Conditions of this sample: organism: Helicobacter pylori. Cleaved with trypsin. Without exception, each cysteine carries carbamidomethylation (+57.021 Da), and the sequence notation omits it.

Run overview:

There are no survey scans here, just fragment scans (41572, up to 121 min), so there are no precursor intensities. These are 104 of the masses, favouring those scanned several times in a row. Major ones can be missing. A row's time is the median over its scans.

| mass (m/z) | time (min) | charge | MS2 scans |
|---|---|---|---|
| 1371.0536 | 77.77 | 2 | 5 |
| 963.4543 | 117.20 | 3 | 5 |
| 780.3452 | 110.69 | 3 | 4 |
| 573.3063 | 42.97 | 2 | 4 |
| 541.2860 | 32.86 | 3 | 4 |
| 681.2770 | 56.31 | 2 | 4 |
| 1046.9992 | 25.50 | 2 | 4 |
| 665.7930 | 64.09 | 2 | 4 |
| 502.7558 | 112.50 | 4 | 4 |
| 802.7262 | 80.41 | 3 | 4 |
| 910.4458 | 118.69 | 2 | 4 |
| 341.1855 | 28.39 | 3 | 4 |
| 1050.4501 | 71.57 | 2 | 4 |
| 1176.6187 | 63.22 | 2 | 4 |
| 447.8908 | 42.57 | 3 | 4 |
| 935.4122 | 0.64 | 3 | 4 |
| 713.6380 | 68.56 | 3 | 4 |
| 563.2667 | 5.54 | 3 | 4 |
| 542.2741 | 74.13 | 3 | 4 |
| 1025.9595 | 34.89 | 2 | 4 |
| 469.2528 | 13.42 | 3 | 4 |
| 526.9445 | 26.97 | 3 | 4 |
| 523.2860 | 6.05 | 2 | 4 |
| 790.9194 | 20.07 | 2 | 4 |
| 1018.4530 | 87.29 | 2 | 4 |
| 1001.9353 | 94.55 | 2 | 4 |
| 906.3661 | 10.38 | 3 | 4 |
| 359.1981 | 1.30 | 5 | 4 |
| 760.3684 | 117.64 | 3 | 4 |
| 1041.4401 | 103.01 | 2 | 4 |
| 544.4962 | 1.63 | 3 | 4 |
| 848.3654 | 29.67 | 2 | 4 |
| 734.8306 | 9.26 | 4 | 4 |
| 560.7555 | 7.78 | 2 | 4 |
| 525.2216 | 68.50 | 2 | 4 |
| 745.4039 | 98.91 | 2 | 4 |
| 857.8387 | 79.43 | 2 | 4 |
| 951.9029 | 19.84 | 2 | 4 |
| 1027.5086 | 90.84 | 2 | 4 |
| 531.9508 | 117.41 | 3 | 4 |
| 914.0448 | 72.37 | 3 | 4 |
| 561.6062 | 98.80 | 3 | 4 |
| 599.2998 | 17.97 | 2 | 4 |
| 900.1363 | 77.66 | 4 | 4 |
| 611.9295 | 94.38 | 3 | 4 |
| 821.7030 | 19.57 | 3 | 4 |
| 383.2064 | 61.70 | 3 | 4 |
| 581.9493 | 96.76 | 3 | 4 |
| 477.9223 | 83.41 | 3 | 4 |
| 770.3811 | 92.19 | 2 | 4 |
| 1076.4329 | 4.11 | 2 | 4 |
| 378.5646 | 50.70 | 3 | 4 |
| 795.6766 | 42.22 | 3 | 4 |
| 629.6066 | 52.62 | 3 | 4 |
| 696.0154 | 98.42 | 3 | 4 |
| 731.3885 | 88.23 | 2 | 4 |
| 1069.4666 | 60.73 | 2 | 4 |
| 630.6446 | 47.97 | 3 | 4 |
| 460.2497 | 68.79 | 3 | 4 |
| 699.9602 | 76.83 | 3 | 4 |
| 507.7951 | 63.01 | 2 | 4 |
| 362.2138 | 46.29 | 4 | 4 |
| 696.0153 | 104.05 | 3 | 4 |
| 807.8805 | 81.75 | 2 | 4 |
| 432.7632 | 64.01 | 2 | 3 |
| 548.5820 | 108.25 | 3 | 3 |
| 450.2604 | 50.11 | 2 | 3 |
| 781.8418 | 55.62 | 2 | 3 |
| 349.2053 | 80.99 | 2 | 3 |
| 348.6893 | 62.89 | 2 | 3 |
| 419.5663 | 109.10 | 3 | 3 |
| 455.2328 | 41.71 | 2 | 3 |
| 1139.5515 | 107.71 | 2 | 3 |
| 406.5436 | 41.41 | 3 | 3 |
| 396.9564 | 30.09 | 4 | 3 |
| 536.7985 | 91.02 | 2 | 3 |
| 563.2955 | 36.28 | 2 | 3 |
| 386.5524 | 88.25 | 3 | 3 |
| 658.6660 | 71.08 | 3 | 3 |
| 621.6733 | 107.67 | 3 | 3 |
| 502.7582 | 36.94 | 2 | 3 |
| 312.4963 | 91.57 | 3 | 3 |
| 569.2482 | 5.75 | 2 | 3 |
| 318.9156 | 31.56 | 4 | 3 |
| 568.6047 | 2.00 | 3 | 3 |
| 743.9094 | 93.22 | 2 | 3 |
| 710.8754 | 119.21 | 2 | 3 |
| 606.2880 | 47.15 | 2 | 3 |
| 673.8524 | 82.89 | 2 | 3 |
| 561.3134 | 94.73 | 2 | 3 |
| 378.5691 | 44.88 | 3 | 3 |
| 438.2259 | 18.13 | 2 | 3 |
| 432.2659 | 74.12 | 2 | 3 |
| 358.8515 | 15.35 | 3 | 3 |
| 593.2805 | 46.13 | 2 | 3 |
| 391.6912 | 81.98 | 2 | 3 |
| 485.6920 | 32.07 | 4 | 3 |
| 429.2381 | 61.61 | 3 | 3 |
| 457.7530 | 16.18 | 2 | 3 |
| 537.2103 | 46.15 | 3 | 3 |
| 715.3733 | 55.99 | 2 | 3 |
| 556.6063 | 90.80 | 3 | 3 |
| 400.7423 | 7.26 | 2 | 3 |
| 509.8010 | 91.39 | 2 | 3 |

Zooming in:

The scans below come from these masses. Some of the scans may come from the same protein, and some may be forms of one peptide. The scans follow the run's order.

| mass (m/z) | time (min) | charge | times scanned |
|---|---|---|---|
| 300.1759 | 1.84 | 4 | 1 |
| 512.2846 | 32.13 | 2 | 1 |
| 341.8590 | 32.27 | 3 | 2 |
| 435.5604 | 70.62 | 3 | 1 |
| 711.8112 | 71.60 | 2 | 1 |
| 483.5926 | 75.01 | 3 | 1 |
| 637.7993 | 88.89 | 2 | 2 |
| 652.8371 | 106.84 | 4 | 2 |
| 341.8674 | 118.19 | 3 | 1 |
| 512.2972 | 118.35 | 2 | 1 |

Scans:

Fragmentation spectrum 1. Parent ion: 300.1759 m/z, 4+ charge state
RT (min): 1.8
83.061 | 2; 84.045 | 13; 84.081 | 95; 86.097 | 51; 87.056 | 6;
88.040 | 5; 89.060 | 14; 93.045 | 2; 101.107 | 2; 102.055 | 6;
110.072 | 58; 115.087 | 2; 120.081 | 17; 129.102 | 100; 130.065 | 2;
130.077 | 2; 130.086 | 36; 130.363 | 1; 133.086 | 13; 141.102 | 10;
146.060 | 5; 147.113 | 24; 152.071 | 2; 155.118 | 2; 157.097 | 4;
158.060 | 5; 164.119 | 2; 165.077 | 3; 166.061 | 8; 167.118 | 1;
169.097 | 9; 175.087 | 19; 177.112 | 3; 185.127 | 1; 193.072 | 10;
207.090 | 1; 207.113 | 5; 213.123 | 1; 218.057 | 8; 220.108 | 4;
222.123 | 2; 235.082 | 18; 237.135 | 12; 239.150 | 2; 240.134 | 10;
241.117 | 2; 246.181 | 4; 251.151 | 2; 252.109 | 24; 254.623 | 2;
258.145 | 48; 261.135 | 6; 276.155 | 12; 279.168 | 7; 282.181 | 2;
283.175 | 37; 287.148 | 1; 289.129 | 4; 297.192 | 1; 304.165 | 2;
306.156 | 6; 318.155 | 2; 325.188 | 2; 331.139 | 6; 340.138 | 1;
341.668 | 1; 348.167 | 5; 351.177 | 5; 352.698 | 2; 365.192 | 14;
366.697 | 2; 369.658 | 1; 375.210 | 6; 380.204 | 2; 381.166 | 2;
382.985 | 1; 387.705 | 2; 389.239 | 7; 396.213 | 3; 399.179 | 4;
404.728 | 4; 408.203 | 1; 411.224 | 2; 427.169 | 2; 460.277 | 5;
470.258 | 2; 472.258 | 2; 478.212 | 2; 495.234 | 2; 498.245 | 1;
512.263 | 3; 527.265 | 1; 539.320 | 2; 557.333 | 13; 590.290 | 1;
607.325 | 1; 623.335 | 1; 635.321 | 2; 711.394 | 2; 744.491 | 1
Matched peaks: imm. E-H2O 84.05 | imm. K-NH3 84.08 | imm. L/I 86.10 | a1 87.06 | imm. K 101.11 | imm. E 102.06 | imm. H 110.07 | imm. F 120.08 | y1-H2O 129.10 | y1-NH3 130.09 | internal PA-CO 141.10 | y1 147.11 | internal PA 169.10 | internal AL 185.13 | b2-NH3 235.08 | internal HI 251.15 | b2 252.11 | y2-H2O 258.15 | y2 276.16 | y5++ 279.17 | internal PAL 282.18 | internal KPA 297.19 | b3-NH3 348.17 | b3 365.19 | y3 389.24 | b7-NH3++ 396.21 | b7++ 404.73 | internal PALE 411.22 | y4 460.28 | b4-NH3 495.23 | b4 512.26 | y5-H2O 539.32 | y5 557.33 | b5-NH3 623.34
Interpretation: NHIFKPALEK selected as M+1 (very high)
From: a variant or close relative of Phosphoribosylamine--glycine ligase (purD, O25817)

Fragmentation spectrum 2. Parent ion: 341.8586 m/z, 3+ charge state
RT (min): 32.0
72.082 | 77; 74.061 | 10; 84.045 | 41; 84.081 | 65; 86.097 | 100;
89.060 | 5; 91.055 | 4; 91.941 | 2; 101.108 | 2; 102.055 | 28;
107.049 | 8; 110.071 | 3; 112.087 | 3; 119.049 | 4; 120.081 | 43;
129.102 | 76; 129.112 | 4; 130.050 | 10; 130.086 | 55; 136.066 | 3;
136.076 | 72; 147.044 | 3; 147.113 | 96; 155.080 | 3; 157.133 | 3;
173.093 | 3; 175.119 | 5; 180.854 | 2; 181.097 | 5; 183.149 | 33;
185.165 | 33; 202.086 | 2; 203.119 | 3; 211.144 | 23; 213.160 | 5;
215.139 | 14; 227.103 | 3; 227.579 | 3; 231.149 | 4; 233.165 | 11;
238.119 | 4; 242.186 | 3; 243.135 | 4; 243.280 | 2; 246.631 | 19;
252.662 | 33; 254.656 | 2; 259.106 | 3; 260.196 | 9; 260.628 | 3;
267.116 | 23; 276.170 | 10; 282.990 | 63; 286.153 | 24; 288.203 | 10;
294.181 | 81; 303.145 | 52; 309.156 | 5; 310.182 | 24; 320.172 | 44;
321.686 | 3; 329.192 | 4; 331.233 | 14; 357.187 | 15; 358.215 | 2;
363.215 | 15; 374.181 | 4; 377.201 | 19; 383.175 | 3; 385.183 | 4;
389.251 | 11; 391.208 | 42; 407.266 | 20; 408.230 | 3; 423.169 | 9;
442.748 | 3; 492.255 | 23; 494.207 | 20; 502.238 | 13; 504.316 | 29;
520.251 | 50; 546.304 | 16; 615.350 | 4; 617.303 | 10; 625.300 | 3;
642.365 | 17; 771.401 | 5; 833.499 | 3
Matched peaks: y1++ 74.06 | imm. E-H2O 84.05 | imm. K-NH3 84.08 | imm. L/I 86.10 | imm. K 101.11 | imm. E 102.06 | imm. R-NH3 112.09 | imm. F 120.08 | y1-H2O 129.10 | imm. R 129.11 | y1-NH3 130.09 | imm. Y 136.08 | y1 147.11 | internal PI-CO 183.15 | internal PI 211.14 | internal EP 227.10 | y4++ 252.66 | b4++ 260.63 | y2-H2O 276.17 | y2 294.18 | b2-NH3 303.15 | b5++ 309.16 | b2 320.17 | b6-NH3++ 357.19 | internal PIF 358.22 | a3 363.22 | b3-NH3 374.18 | y3-H2O 389.25 | b3 391.21 | y3 407.27 | a4 492.26 | b4-H2O 502.24 | y4 504.32 | b4 520.25 | y5-H2O 615.35 | b5 617.30
Interpretation: YRAEPIFK (very high)
From: a variant or close relative of DUF386 family protein (HGK51_02125, A0ABD7CCD8)

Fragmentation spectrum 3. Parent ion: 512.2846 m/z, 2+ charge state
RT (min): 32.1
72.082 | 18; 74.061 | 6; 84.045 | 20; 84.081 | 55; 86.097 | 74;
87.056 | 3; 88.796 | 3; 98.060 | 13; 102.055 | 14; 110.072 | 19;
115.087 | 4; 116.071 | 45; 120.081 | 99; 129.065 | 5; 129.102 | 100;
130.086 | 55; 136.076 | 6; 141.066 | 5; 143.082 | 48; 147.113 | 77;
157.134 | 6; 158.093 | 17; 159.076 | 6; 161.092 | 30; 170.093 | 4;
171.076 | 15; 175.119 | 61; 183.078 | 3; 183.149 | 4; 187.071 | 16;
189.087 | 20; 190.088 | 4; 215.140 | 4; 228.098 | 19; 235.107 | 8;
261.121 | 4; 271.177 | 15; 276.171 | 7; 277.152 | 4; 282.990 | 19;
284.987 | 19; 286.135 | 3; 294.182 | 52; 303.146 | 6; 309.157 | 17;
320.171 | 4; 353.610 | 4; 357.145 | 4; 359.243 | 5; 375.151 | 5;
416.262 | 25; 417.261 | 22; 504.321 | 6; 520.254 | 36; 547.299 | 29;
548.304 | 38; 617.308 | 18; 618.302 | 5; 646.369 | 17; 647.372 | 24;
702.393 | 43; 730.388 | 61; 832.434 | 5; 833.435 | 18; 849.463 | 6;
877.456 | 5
Same neutral mass as scan 2, at another charge and at about the same time. Shared peaks include scan 2's b2, b4, b5, b5++, y1, y2 and y4.
Matched peaks: imm. E-H2O 84.05 | imm. K-NH3 84.08 | imm. L/I 86.10 | imm. E 102.06 | imm. F 120.08 | y1-H2O 129.10 | y1-NH3 130.09 | imm. Y 136.08 | y1 147.11 | y2-H2O 276.17 | y2-NH3 277.15 | y2 294.18 | b2-NH3 303.15 | b5++ 309.16 | b2 320.17 | y4 504.32 | b4 520.25 | b5 617.31 | a6 702.39 | b6 730.39 | a7 849.46 | b7 877.46
Interpretation: YRAEPIFK (very high)
From: a variant or close relative of DUF386 family protein (HGK51_02125, A0ABD7CCD8)
Looks chimeric with: STGEVMGIAR [z=2] - y1 175.12 | b2 189.09 | y3 359.24 | b4 375.15 | y4 416.26 | y5 547.30 | y6 646.37 | y8 832.43

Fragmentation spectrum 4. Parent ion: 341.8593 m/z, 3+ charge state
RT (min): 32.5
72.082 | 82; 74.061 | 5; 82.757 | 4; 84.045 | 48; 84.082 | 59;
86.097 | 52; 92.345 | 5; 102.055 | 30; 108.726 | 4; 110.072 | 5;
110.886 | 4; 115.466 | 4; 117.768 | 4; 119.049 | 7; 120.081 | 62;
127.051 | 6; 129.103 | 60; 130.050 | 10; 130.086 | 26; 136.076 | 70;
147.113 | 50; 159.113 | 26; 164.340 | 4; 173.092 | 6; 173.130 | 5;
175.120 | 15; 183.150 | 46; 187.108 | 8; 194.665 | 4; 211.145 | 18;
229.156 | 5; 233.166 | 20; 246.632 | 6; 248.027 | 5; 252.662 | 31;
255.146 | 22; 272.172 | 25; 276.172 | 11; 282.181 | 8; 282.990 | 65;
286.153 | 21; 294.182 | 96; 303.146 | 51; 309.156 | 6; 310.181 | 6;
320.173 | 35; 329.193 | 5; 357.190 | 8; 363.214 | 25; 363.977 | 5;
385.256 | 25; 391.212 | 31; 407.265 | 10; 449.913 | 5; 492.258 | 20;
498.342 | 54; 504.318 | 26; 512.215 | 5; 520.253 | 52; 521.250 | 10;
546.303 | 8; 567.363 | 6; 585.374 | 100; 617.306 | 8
The same neutral mass as scan 3, in a different charge state and at about the same time. The peaks in common include that scan's b2, b4, b5, b5++, y1, y2 and y4.
Matched peaks: y1++ 74.06 | imm. E-H2O 84.05 | imm. K-NH3 84.08 | imm. L/I 86.10 | imm. E 102.06 | imm. F 120.08 | y1-H2O 129.10 | y1-NH3 130.09 | imm. Y 136.08 | y1 147.11 | internal PI-CO 183.15 | internal PI 211.15 | y4++ 252.66 | y2-H2O 276.17 | y2 294.18 | b2-NH3 303.15 | b5++ 309.16 | b2 320.17 | b6-NH3++ 357.19 | a3 363.21 | b3 391.21 | y3 407.27 | a4 492.26 | y4 504.32 | b4 520.25 | b5 617.31
Interpretation: YRAEPIFK (very high)
From: a variant or close relative of DUF386 family protein (HGK51_02125, A0ABD7CCD8)

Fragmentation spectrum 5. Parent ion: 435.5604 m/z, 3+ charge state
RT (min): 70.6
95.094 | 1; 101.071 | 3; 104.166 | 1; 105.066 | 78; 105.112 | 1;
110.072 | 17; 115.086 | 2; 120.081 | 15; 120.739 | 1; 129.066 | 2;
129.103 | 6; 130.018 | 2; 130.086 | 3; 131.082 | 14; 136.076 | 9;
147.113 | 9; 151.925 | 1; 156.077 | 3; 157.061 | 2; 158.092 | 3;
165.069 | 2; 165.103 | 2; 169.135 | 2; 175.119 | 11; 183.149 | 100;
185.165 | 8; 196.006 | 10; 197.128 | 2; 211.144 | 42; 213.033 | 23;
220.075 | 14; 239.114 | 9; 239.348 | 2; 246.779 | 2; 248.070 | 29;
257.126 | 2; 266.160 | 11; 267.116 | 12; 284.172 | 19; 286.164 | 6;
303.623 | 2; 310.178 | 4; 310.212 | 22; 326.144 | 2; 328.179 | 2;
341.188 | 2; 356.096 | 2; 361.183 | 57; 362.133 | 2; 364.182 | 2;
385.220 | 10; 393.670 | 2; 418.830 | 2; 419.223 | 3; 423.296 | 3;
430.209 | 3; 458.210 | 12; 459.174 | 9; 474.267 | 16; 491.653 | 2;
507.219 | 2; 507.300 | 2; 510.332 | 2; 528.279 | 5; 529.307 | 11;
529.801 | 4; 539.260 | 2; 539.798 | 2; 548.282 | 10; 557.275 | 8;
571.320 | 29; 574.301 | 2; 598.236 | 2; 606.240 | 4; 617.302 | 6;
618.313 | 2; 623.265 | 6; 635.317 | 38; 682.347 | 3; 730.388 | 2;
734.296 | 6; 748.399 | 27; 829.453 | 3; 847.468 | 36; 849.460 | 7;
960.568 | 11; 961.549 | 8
Matched peaks: imm. H 110.07 | y1-H2O 129.10 | y1-NH3 130.09 | imm. Y 136.08 | y1 147.11 | a2 220.08 | b2 248.07 | y2-H2O 266.16 | y2 284.17 | internal PIV 310.21 | y3 385.22 | internal PIVL 423.30 | a4 430.21 | b4 458.21 | internal PIVLS 510.33 | y9++ 529.31 | b5-H2O 539.26 | y4 548.28 | b5 557.28 | y5-H2O 617.30 | y5 635.32 | y6-H2O 730.39 | y6 748.40 | y7-H2O 829.45 | y7 847.47
Interpretation: SCPIVLSYTHK (very high)
From: Response regulator (EGV97_00825, A0A7Z6V2W9)

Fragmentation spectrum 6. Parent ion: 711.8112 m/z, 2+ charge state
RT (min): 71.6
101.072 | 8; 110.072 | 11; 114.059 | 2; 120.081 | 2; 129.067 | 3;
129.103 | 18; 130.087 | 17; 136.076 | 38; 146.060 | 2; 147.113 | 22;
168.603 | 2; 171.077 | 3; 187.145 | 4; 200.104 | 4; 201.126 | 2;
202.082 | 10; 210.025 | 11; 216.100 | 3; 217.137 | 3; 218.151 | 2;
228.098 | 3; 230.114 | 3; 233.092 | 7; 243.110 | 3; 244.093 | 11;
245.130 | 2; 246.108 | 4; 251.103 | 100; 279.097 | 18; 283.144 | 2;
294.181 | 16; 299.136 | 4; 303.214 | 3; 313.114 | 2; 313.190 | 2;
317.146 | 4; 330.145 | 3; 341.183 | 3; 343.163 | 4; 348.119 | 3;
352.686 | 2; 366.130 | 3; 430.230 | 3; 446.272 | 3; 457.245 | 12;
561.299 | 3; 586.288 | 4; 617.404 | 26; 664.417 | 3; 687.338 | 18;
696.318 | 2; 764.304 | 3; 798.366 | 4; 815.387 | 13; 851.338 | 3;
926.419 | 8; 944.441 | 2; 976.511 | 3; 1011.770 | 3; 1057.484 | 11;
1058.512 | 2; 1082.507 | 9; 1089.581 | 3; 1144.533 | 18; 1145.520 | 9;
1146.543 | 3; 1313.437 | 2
Matched peaks: imm. Q 101.07 | imm. F 120.08 | y1-H2O 129.10 | y1-NH3 130.09 | imm. Y 136.08 | y1 147.11 | internal SN 202.08 | internal QT 230.11 | internal NQ 243.11 | a2 251.10 | b2 279.10 | y2 294.18 | b3-H2O 348.12 | b3 366.13 | y3 457.25 | y4 586.29 | y5 687.34 | y6-NH3 798.37 | y6 815.39 | y7-NH3 926.42 | y8 1057.48 | y9 1144.53
Interpretation: DYSNQQTEYFK (very high)
From: Polyprenyl synthetase family protein (C2842_04750, A0AAC8N0N9)

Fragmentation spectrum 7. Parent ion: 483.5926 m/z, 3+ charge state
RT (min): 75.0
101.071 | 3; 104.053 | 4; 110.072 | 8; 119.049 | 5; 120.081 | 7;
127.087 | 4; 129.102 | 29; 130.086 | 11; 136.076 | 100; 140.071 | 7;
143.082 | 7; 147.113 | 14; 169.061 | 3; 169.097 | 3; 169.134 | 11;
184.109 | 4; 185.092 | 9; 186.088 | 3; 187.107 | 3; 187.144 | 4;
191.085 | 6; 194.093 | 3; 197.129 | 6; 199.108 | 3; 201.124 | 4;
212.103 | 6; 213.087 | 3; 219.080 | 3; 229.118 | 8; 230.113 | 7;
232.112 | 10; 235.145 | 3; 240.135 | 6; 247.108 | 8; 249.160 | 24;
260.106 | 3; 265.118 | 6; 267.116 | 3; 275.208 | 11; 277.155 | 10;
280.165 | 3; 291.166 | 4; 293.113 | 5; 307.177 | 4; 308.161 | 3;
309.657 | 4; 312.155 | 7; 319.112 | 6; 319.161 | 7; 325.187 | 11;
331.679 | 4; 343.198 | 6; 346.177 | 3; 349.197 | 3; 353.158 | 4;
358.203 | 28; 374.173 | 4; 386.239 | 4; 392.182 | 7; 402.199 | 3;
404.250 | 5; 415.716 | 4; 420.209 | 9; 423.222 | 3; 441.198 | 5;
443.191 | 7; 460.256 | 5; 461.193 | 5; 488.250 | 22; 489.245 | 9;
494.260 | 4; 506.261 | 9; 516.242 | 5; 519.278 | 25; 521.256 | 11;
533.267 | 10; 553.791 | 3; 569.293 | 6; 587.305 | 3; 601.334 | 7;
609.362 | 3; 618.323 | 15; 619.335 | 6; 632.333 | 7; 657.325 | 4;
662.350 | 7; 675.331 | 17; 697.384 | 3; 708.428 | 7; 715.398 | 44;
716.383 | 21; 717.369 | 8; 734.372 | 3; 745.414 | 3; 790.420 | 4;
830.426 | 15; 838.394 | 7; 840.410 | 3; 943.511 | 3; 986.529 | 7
Matched peaks: a1 101.07 | y1-H2O 129.10 | y1-NH3 130.09 | imm. Y 136.08 | y1 147.11 | internal PV-CO 169.13 | internal PV 197.13 | internal ID-CO 201.12 | b2-H2O 212.10 | b2-NH3 213.09 | internal ID 229.12 | b2 230.11 | internal LY-CO 249.16 | y2 275.21 | internal LY 277.16 | internal DPV 312.16 | b3-H2O 325.19 | b3 343.20 | y6-H2O++ 349.20 | y6++ 358.20 | y3-H2O 386.24 | y3 404.25 | y7++ 415.72 | internal PVDE 441.20 | b4-H2O 488.25 | b4 506.26 | y4 519.28 | y9++ 553.79 | internal PVDEK 569.29 | b5-H2O 601.33 | y6-H2O 697.38 | y6 715.40 | b6 734.37 | y7 830.43 | y8 943.51
Interpretation: QTLYIDPVDEKK (very high)
From: Phosphoribosylamine--glycine ligase (purD, O25817)
Looks chimeric with: EYVSMYGPTTGDK [z=3] - b2 293.11 | y3 319.16 | b3 392.18 | y4 420.21 | y5 521.26 | y7 675.33 | y8 838.39

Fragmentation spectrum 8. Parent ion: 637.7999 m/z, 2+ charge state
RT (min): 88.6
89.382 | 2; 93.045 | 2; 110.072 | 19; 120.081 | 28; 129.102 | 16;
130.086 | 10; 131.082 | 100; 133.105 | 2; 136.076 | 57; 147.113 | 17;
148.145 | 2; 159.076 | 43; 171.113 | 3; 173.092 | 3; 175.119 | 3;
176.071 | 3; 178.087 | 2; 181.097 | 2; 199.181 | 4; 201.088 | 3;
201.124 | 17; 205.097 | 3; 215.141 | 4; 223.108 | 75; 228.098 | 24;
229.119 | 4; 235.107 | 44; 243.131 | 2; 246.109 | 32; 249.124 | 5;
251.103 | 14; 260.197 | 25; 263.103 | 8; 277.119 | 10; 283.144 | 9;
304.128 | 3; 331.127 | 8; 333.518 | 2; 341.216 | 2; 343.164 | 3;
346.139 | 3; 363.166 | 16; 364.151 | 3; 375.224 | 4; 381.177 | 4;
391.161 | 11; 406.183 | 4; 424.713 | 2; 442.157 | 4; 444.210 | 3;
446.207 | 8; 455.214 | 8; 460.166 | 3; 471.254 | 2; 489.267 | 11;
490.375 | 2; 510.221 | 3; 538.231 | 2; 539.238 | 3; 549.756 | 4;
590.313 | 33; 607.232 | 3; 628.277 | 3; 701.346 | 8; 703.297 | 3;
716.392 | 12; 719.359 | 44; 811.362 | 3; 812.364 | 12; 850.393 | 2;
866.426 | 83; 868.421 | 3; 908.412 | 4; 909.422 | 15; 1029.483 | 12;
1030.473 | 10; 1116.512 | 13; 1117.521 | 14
Matched peaks: imm. F 120.08 | y1-H2O 129.10 | y1-NH3 130.09 | a2 131.08 | imm. Y 136.08 | y1 147.11 | b2 159.08 | internal DL-CO 201.12 | internal SY-CO 223.11 | b3-H2O 228.10 | internal DL 229.12 | b3 246.11 | internal FE-CO 249.12 | internal SY 251.10 | y2 260.20 | internal FE 277.12 | internal TND 331.13 | internal NDL 343.16 | y3 375.22 | b4-H2O 391.16 | y7-H2O++ 424.71 | internal TNDL 444.21 | internal ETND 460.17 | y4-H2O 471.25 | y4 489.27 | b5-H2O 538.23 | y9-H2O++ 549.76 | y5 590.31 | y6-H2O 701.35 | y6 719.36 | y7 866.43 | y8 1029.48 | y9 1116.51 | y9 iso1 1117.52
Interpretation: SASYFETNDLK (very high)
From: Phosphoribosylamine--glycine ligase (purD, O25817)

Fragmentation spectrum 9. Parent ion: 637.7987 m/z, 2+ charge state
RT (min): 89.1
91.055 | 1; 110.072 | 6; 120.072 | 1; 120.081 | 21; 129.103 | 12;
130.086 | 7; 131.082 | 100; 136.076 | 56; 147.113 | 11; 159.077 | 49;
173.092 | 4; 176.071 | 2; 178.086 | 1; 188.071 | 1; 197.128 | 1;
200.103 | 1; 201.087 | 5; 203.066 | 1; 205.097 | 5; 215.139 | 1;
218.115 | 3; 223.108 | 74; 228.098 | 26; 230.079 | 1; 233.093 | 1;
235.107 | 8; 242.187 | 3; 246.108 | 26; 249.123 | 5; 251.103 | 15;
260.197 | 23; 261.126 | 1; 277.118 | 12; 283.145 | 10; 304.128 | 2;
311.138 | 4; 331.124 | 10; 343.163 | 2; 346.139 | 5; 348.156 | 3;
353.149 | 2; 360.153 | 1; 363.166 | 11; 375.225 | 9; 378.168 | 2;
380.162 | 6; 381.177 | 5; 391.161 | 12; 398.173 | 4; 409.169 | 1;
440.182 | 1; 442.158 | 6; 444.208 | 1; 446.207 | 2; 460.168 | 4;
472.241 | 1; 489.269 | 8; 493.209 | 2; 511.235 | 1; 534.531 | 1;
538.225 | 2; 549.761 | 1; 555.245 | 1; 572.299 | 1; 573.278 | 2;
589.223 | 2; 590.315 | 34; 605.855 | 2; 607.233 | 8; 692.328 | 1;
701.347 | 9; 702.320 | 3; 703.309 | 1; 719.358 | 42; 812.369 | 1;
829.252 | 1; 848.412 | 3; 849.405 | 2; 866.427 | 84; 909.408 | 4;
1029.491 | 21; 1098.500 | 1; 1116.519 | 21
Same precursor as scan 8. Shared peaks include scan 8's y2, y3, y4, y5, y6, y7, y8 and y9.
Matched peaks: imm. F 120.08 | y1-H2O 129.10 | y1-NH3 130.09 | a2 131.08 | imm. Y 136.08 | y1 147.11 | b2 159.08 | a3 218.12 | internal SY-CO 223.11 | b3-H2O 228.10 | internal ND 230.08 | internal SY-H2O 233.09 | y2-H2O 242.19 | b3 246.11 | internal FE-CO 249.12 | internal SY 251.10 | y2 260.20 | internal FE 277.12 | internal YF-CO 283.15 | internal YF 311.14 | internal TND 331.12 | internal NDL 343.16 | internal FET-H2O 360.15 | y3 375.23 | internal FET 378.17 | internal SYF-H2O 380.16 | a4 381.18 | b4-H2O 391.16 | internal SYF 398.17 | b4 409.17 | internal YFE 440.18 | internal TNDL 444.21 | internal ETND 460.17 | y4-NH3 472.24 | y4 489.27 | b5-H2O 538.23 | y9-H2O++ 549.76 | y5-H2O 572.30 | y5 590.32 | y6-H2O 701.35 | y6 719.36 | y7-H2O 848.41 | y7-NH3 849.41 | y7 866.43 | y8 1029.49 | y9 1116.52
Interpretation: SASYFETNDLK (very high)
From: Phosphoribosylamine--glycine ligase (purD, O25817)

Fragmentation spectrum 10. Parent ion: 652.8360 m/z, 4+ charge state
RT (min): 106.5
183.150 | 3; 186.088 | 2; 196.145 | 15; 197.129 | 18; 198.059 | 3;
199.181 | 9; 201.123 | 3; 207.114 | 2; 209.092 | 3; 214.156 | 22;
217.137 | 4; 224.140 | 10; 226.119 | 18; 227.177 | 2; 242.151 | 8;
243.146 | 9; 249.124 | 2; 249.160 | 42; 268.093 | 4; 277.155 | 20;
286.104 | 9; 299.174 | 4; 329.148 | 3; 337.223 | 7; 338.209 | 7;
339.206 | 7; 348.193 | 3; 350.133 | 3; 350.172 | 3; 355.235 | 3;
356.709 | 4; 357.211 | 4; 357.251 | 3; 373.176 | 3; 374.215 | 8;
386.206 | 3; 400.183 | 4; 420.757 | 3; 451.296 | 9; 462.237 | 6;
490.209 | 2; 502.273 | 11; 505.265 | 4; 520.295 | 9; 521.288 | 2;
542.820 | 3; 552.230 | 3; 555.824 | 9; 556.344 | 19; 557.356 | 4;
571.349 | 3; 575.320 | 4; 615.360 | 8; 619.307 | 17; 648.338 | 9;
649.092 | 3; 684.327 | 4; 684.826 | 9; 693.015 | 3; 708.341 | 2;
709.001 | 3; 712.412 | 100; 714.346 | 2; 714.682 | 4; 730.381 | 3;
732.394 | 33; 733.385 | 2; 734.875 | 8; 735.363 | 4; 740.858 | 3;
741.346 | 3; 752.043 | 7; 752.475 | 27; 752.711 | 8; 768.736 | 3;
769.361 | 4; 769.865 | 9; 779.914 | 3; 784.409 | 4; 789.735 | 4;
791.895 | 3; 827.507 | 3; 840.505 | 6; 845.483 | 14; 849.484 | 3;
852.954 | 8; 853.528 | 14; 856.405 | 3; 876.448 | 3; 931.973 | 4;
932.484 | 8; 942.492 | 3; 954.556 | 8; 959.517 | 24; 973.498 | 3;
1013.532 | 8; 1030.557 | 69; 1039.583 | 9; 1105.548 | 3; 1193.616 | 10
Matched peaks: a2 214.16 | b2-H2O 224.14 | b2 242.15 | b3-H2O 337.22 | b3-NH3 338.21 | internal PIQ 339.21 | y7-NH3++ 348.19 | b3 355.24 | y7++ 356.71 | y4 374.22 | y8++ 420.76 | b4-NH3 451.30 | y5 502.27 | y11++ 555.82 | y6 615.36 | b11-NH3++ 619.31 | precursor-H2O++++ 648.34 | y7 712.41 | y20+++ 714.35 | y20+++ iso1 714.68 | y14++ 734.88 | b13-H2O++ 740.86 | b13-NH3++ 741.35 | y21+++ 752.04 | b14-H2O++ 769.36 | y15++ 784.41 | y22+++ 789.74 | y8 840.51 | y16++ 852.95 | y18++ 931.97 | y9 954.56
Interpretation: QIIIMM[+15.9949]ASHVNEDGVNKPIQAGAR (low); else QIIIM[+15.9949]MASHVNEDGVNKPIQAGAR (low)
These differ only in where the modification sits.
From: Response regulator (EGV97_00825, A0A7Z6V2W9)

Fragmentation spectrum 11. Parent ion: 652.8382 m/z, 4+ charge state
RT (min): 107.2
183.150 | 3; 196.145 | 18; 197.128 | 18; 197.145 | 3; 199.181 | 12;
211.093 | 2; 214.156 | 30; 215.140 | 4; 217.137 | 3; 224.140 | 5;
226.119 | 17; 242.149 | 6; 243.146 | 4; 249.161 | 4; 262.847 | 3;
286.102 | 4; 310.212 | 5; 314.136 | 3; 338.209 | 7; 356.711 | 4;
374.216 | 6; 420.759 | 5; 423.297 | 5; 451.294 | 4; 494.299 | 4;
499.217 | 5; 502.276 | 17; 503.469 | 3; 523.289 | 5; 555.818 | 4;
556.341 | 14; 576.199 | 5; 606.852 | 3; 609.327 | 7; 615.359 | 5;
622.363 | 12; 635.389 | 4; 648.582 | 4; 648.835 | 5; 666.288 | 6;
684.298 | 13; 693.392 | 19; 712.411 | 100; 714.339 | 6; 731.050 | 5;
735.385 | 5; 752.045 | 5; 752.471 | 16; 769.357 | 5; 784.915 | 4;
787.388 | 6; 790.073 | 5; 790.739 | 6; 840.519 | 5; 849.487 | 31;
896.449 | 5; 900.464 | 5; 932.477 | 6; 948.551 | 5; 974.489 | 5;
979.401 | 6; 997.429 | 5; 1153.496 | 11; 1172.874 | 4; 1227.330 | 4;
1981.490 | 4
Matched peaks: a2 214.16 | b2-H2O 224.14 | b2 242.15 | b3-NH3 338.21 | y7++ 356.71 | y4 374.22 | y8++ 420.76 | b4-NH3 451.29 | y5 502.28 | y11++ 555.82 | b5 615.36 | precursor-NH3++++ 648.58 | precursor-NH3++++ iso1 648.84 | y7 712.41 | y20+++ 714.34 | y21+++ 752.05 | b14-H2O++ 769.36 | y8 840.52 | y17++ 896.45
Interpretation: QIIIM[+15.9949]MASHVNEDGVNKPIQAGAR (low); else QIIIMM[+15.9949]ASHVNEDGVNKPIQAGAR (low)
These differ only in where the modification sits.
From: Response regulator (EGV97_00825, A0A7Z6V2W9)

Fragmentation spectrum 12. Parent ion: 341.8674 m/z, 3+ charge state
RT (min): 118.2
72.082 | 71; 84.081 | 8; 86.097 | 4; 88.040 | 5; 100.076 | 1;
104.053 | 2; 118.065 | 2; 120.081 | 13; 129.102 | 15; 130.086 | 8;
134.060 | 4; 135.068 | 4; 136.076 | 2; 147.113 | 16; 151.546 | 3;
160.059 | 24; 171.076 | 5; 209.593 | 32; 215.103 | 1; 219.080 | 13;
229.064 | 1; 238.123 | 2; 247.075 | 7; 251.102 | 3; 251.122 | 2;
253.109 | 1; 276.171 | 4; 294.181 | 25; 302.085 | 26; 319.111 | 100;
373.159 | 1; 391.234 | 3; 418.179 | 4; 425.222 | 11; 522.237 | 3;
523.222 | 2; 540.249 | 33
Matched peaks: imm. K-NH3 84.08 | imm. L/I 86.10 | a1 88.04 | imm. F 120.08 | y1-H2O 129.10 | y1-NH3 130.09 | imm. Y 136.08 | y1 147.11 | a2 251.10 | y2-H2O 276.17 | y2 294.18 | y3 391.23
Interpretation: DYILKPFK (high)
From: Response regulator (EGV97_00825, A0A7Z6V2W9)

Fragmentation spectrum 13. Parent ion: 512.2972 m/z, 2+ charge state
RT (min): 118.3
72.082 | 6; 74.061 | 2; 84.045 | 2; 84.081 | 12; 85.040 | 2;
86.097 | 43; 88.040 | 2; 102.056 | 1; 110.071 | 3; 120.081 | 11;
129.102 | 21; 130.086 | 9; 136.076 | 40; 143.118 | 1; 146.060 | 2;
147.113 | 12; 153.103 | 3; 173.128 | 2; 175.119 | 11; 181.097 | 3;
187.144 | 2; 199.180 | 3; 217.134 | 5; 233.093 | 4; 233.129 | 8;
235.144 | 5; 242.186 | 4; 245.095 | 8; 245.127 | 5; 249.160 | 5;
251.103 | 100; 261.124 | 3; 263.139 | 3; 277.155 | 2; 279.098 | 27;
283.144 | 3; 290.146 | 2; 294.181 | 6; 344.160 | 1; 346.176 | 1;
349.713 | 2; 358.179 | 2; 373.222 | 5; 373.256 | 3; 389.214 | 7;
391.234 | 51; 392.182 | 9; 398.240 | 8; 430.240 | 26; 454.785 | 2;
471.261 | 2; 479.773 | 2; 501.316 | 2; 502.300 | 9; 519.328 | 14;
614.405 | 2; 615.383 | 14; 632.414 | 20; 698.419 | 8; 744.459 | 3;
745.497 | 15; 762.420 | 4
The same neutral mass as scan 12, in a different charge state and at about the same time. Recurring here: scan 12's y1, y2 and y3.
Matched peaks: imm. K-NH3 84.08 | imm. L/I 86.10 | a1 88.04 | imm. F 120.08 | y1-H2O 129.10 | y1-NH3 130.09 | imm. Y 136.08 | y1 147.11 | internal PF-CO 217.13 | internal LK 242.19 | internal PF 245.13 | a2 251.10 | y2-NH3 277.16 | b2 279.10 | y2 294.18 | y3-H2O 373.22 | y6++ 373.26 | y3 391.23 | b3 392.18 | b7-H2O++ 430.24 | y7++ 454.79 | y4-H2O 501.32 | y4-NH3 502.30 | y4 519.33 | y5-NH3 615.38 | y5 632.41 | y6 745.50
Interpretation: DYILKPFK (very high)
From: Response regulator (EGV97_00825, A0A7Z6V2W9)

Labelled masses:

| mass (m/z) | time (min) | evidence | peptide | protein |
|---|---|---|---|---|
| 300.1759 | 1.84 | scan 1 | NHIFKPALEK selected as M+1 | a variant or close relative of purD |
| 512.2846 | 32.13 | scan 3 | YRAEPIFK | a variant or close relative of DUF386 family protein (A0ABD7CCD8) |
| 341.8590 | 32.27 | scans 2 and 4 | YRAEPIFK | a variant or close relative of DUF386 family protein (A0ABD7CCD8) |
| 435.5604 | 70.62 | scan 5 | SCPIVLSYTHK | Response regulator (A0A7Z6V2W9) |
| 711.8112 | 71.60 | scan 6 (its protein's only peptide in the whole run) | DYSNQQTEYFK | Polyprenyl synthetase family protein (A0AAC8N0N9) (rests on one peptide) |
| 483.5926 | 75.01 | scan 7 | QTLYIDPVDEKK | purD |
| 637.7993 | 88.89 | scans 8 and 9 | SASYFETNDLK | purD |
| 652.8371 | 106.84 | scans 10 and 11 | QIIIMM[+15.9949]ASHVNEDGVNKPIQAGAR (site uncertain) | Response regulator (A0A7Z6V2W9) |
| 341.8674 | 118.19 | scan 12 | DYILKPFK | Response regulator (A0A7Z6V2W9) |
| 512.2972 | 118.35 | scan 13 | DYILKPFK | Response regulator (A0A7Z6V2W9) |

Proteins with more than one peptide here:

- Scans 1, 7, 8 and 9: 3 peptides of Phosphoribosylamine--glycine ligase (purD, O25817) or of its close relatives.
- Scans 5, 10, 11, 12 and 13: 3 peptides of Response regulator (EGV97_00825, A0A7Z6V2W9). These scans cover residues 66-97 and 215-225 of its 298 residues.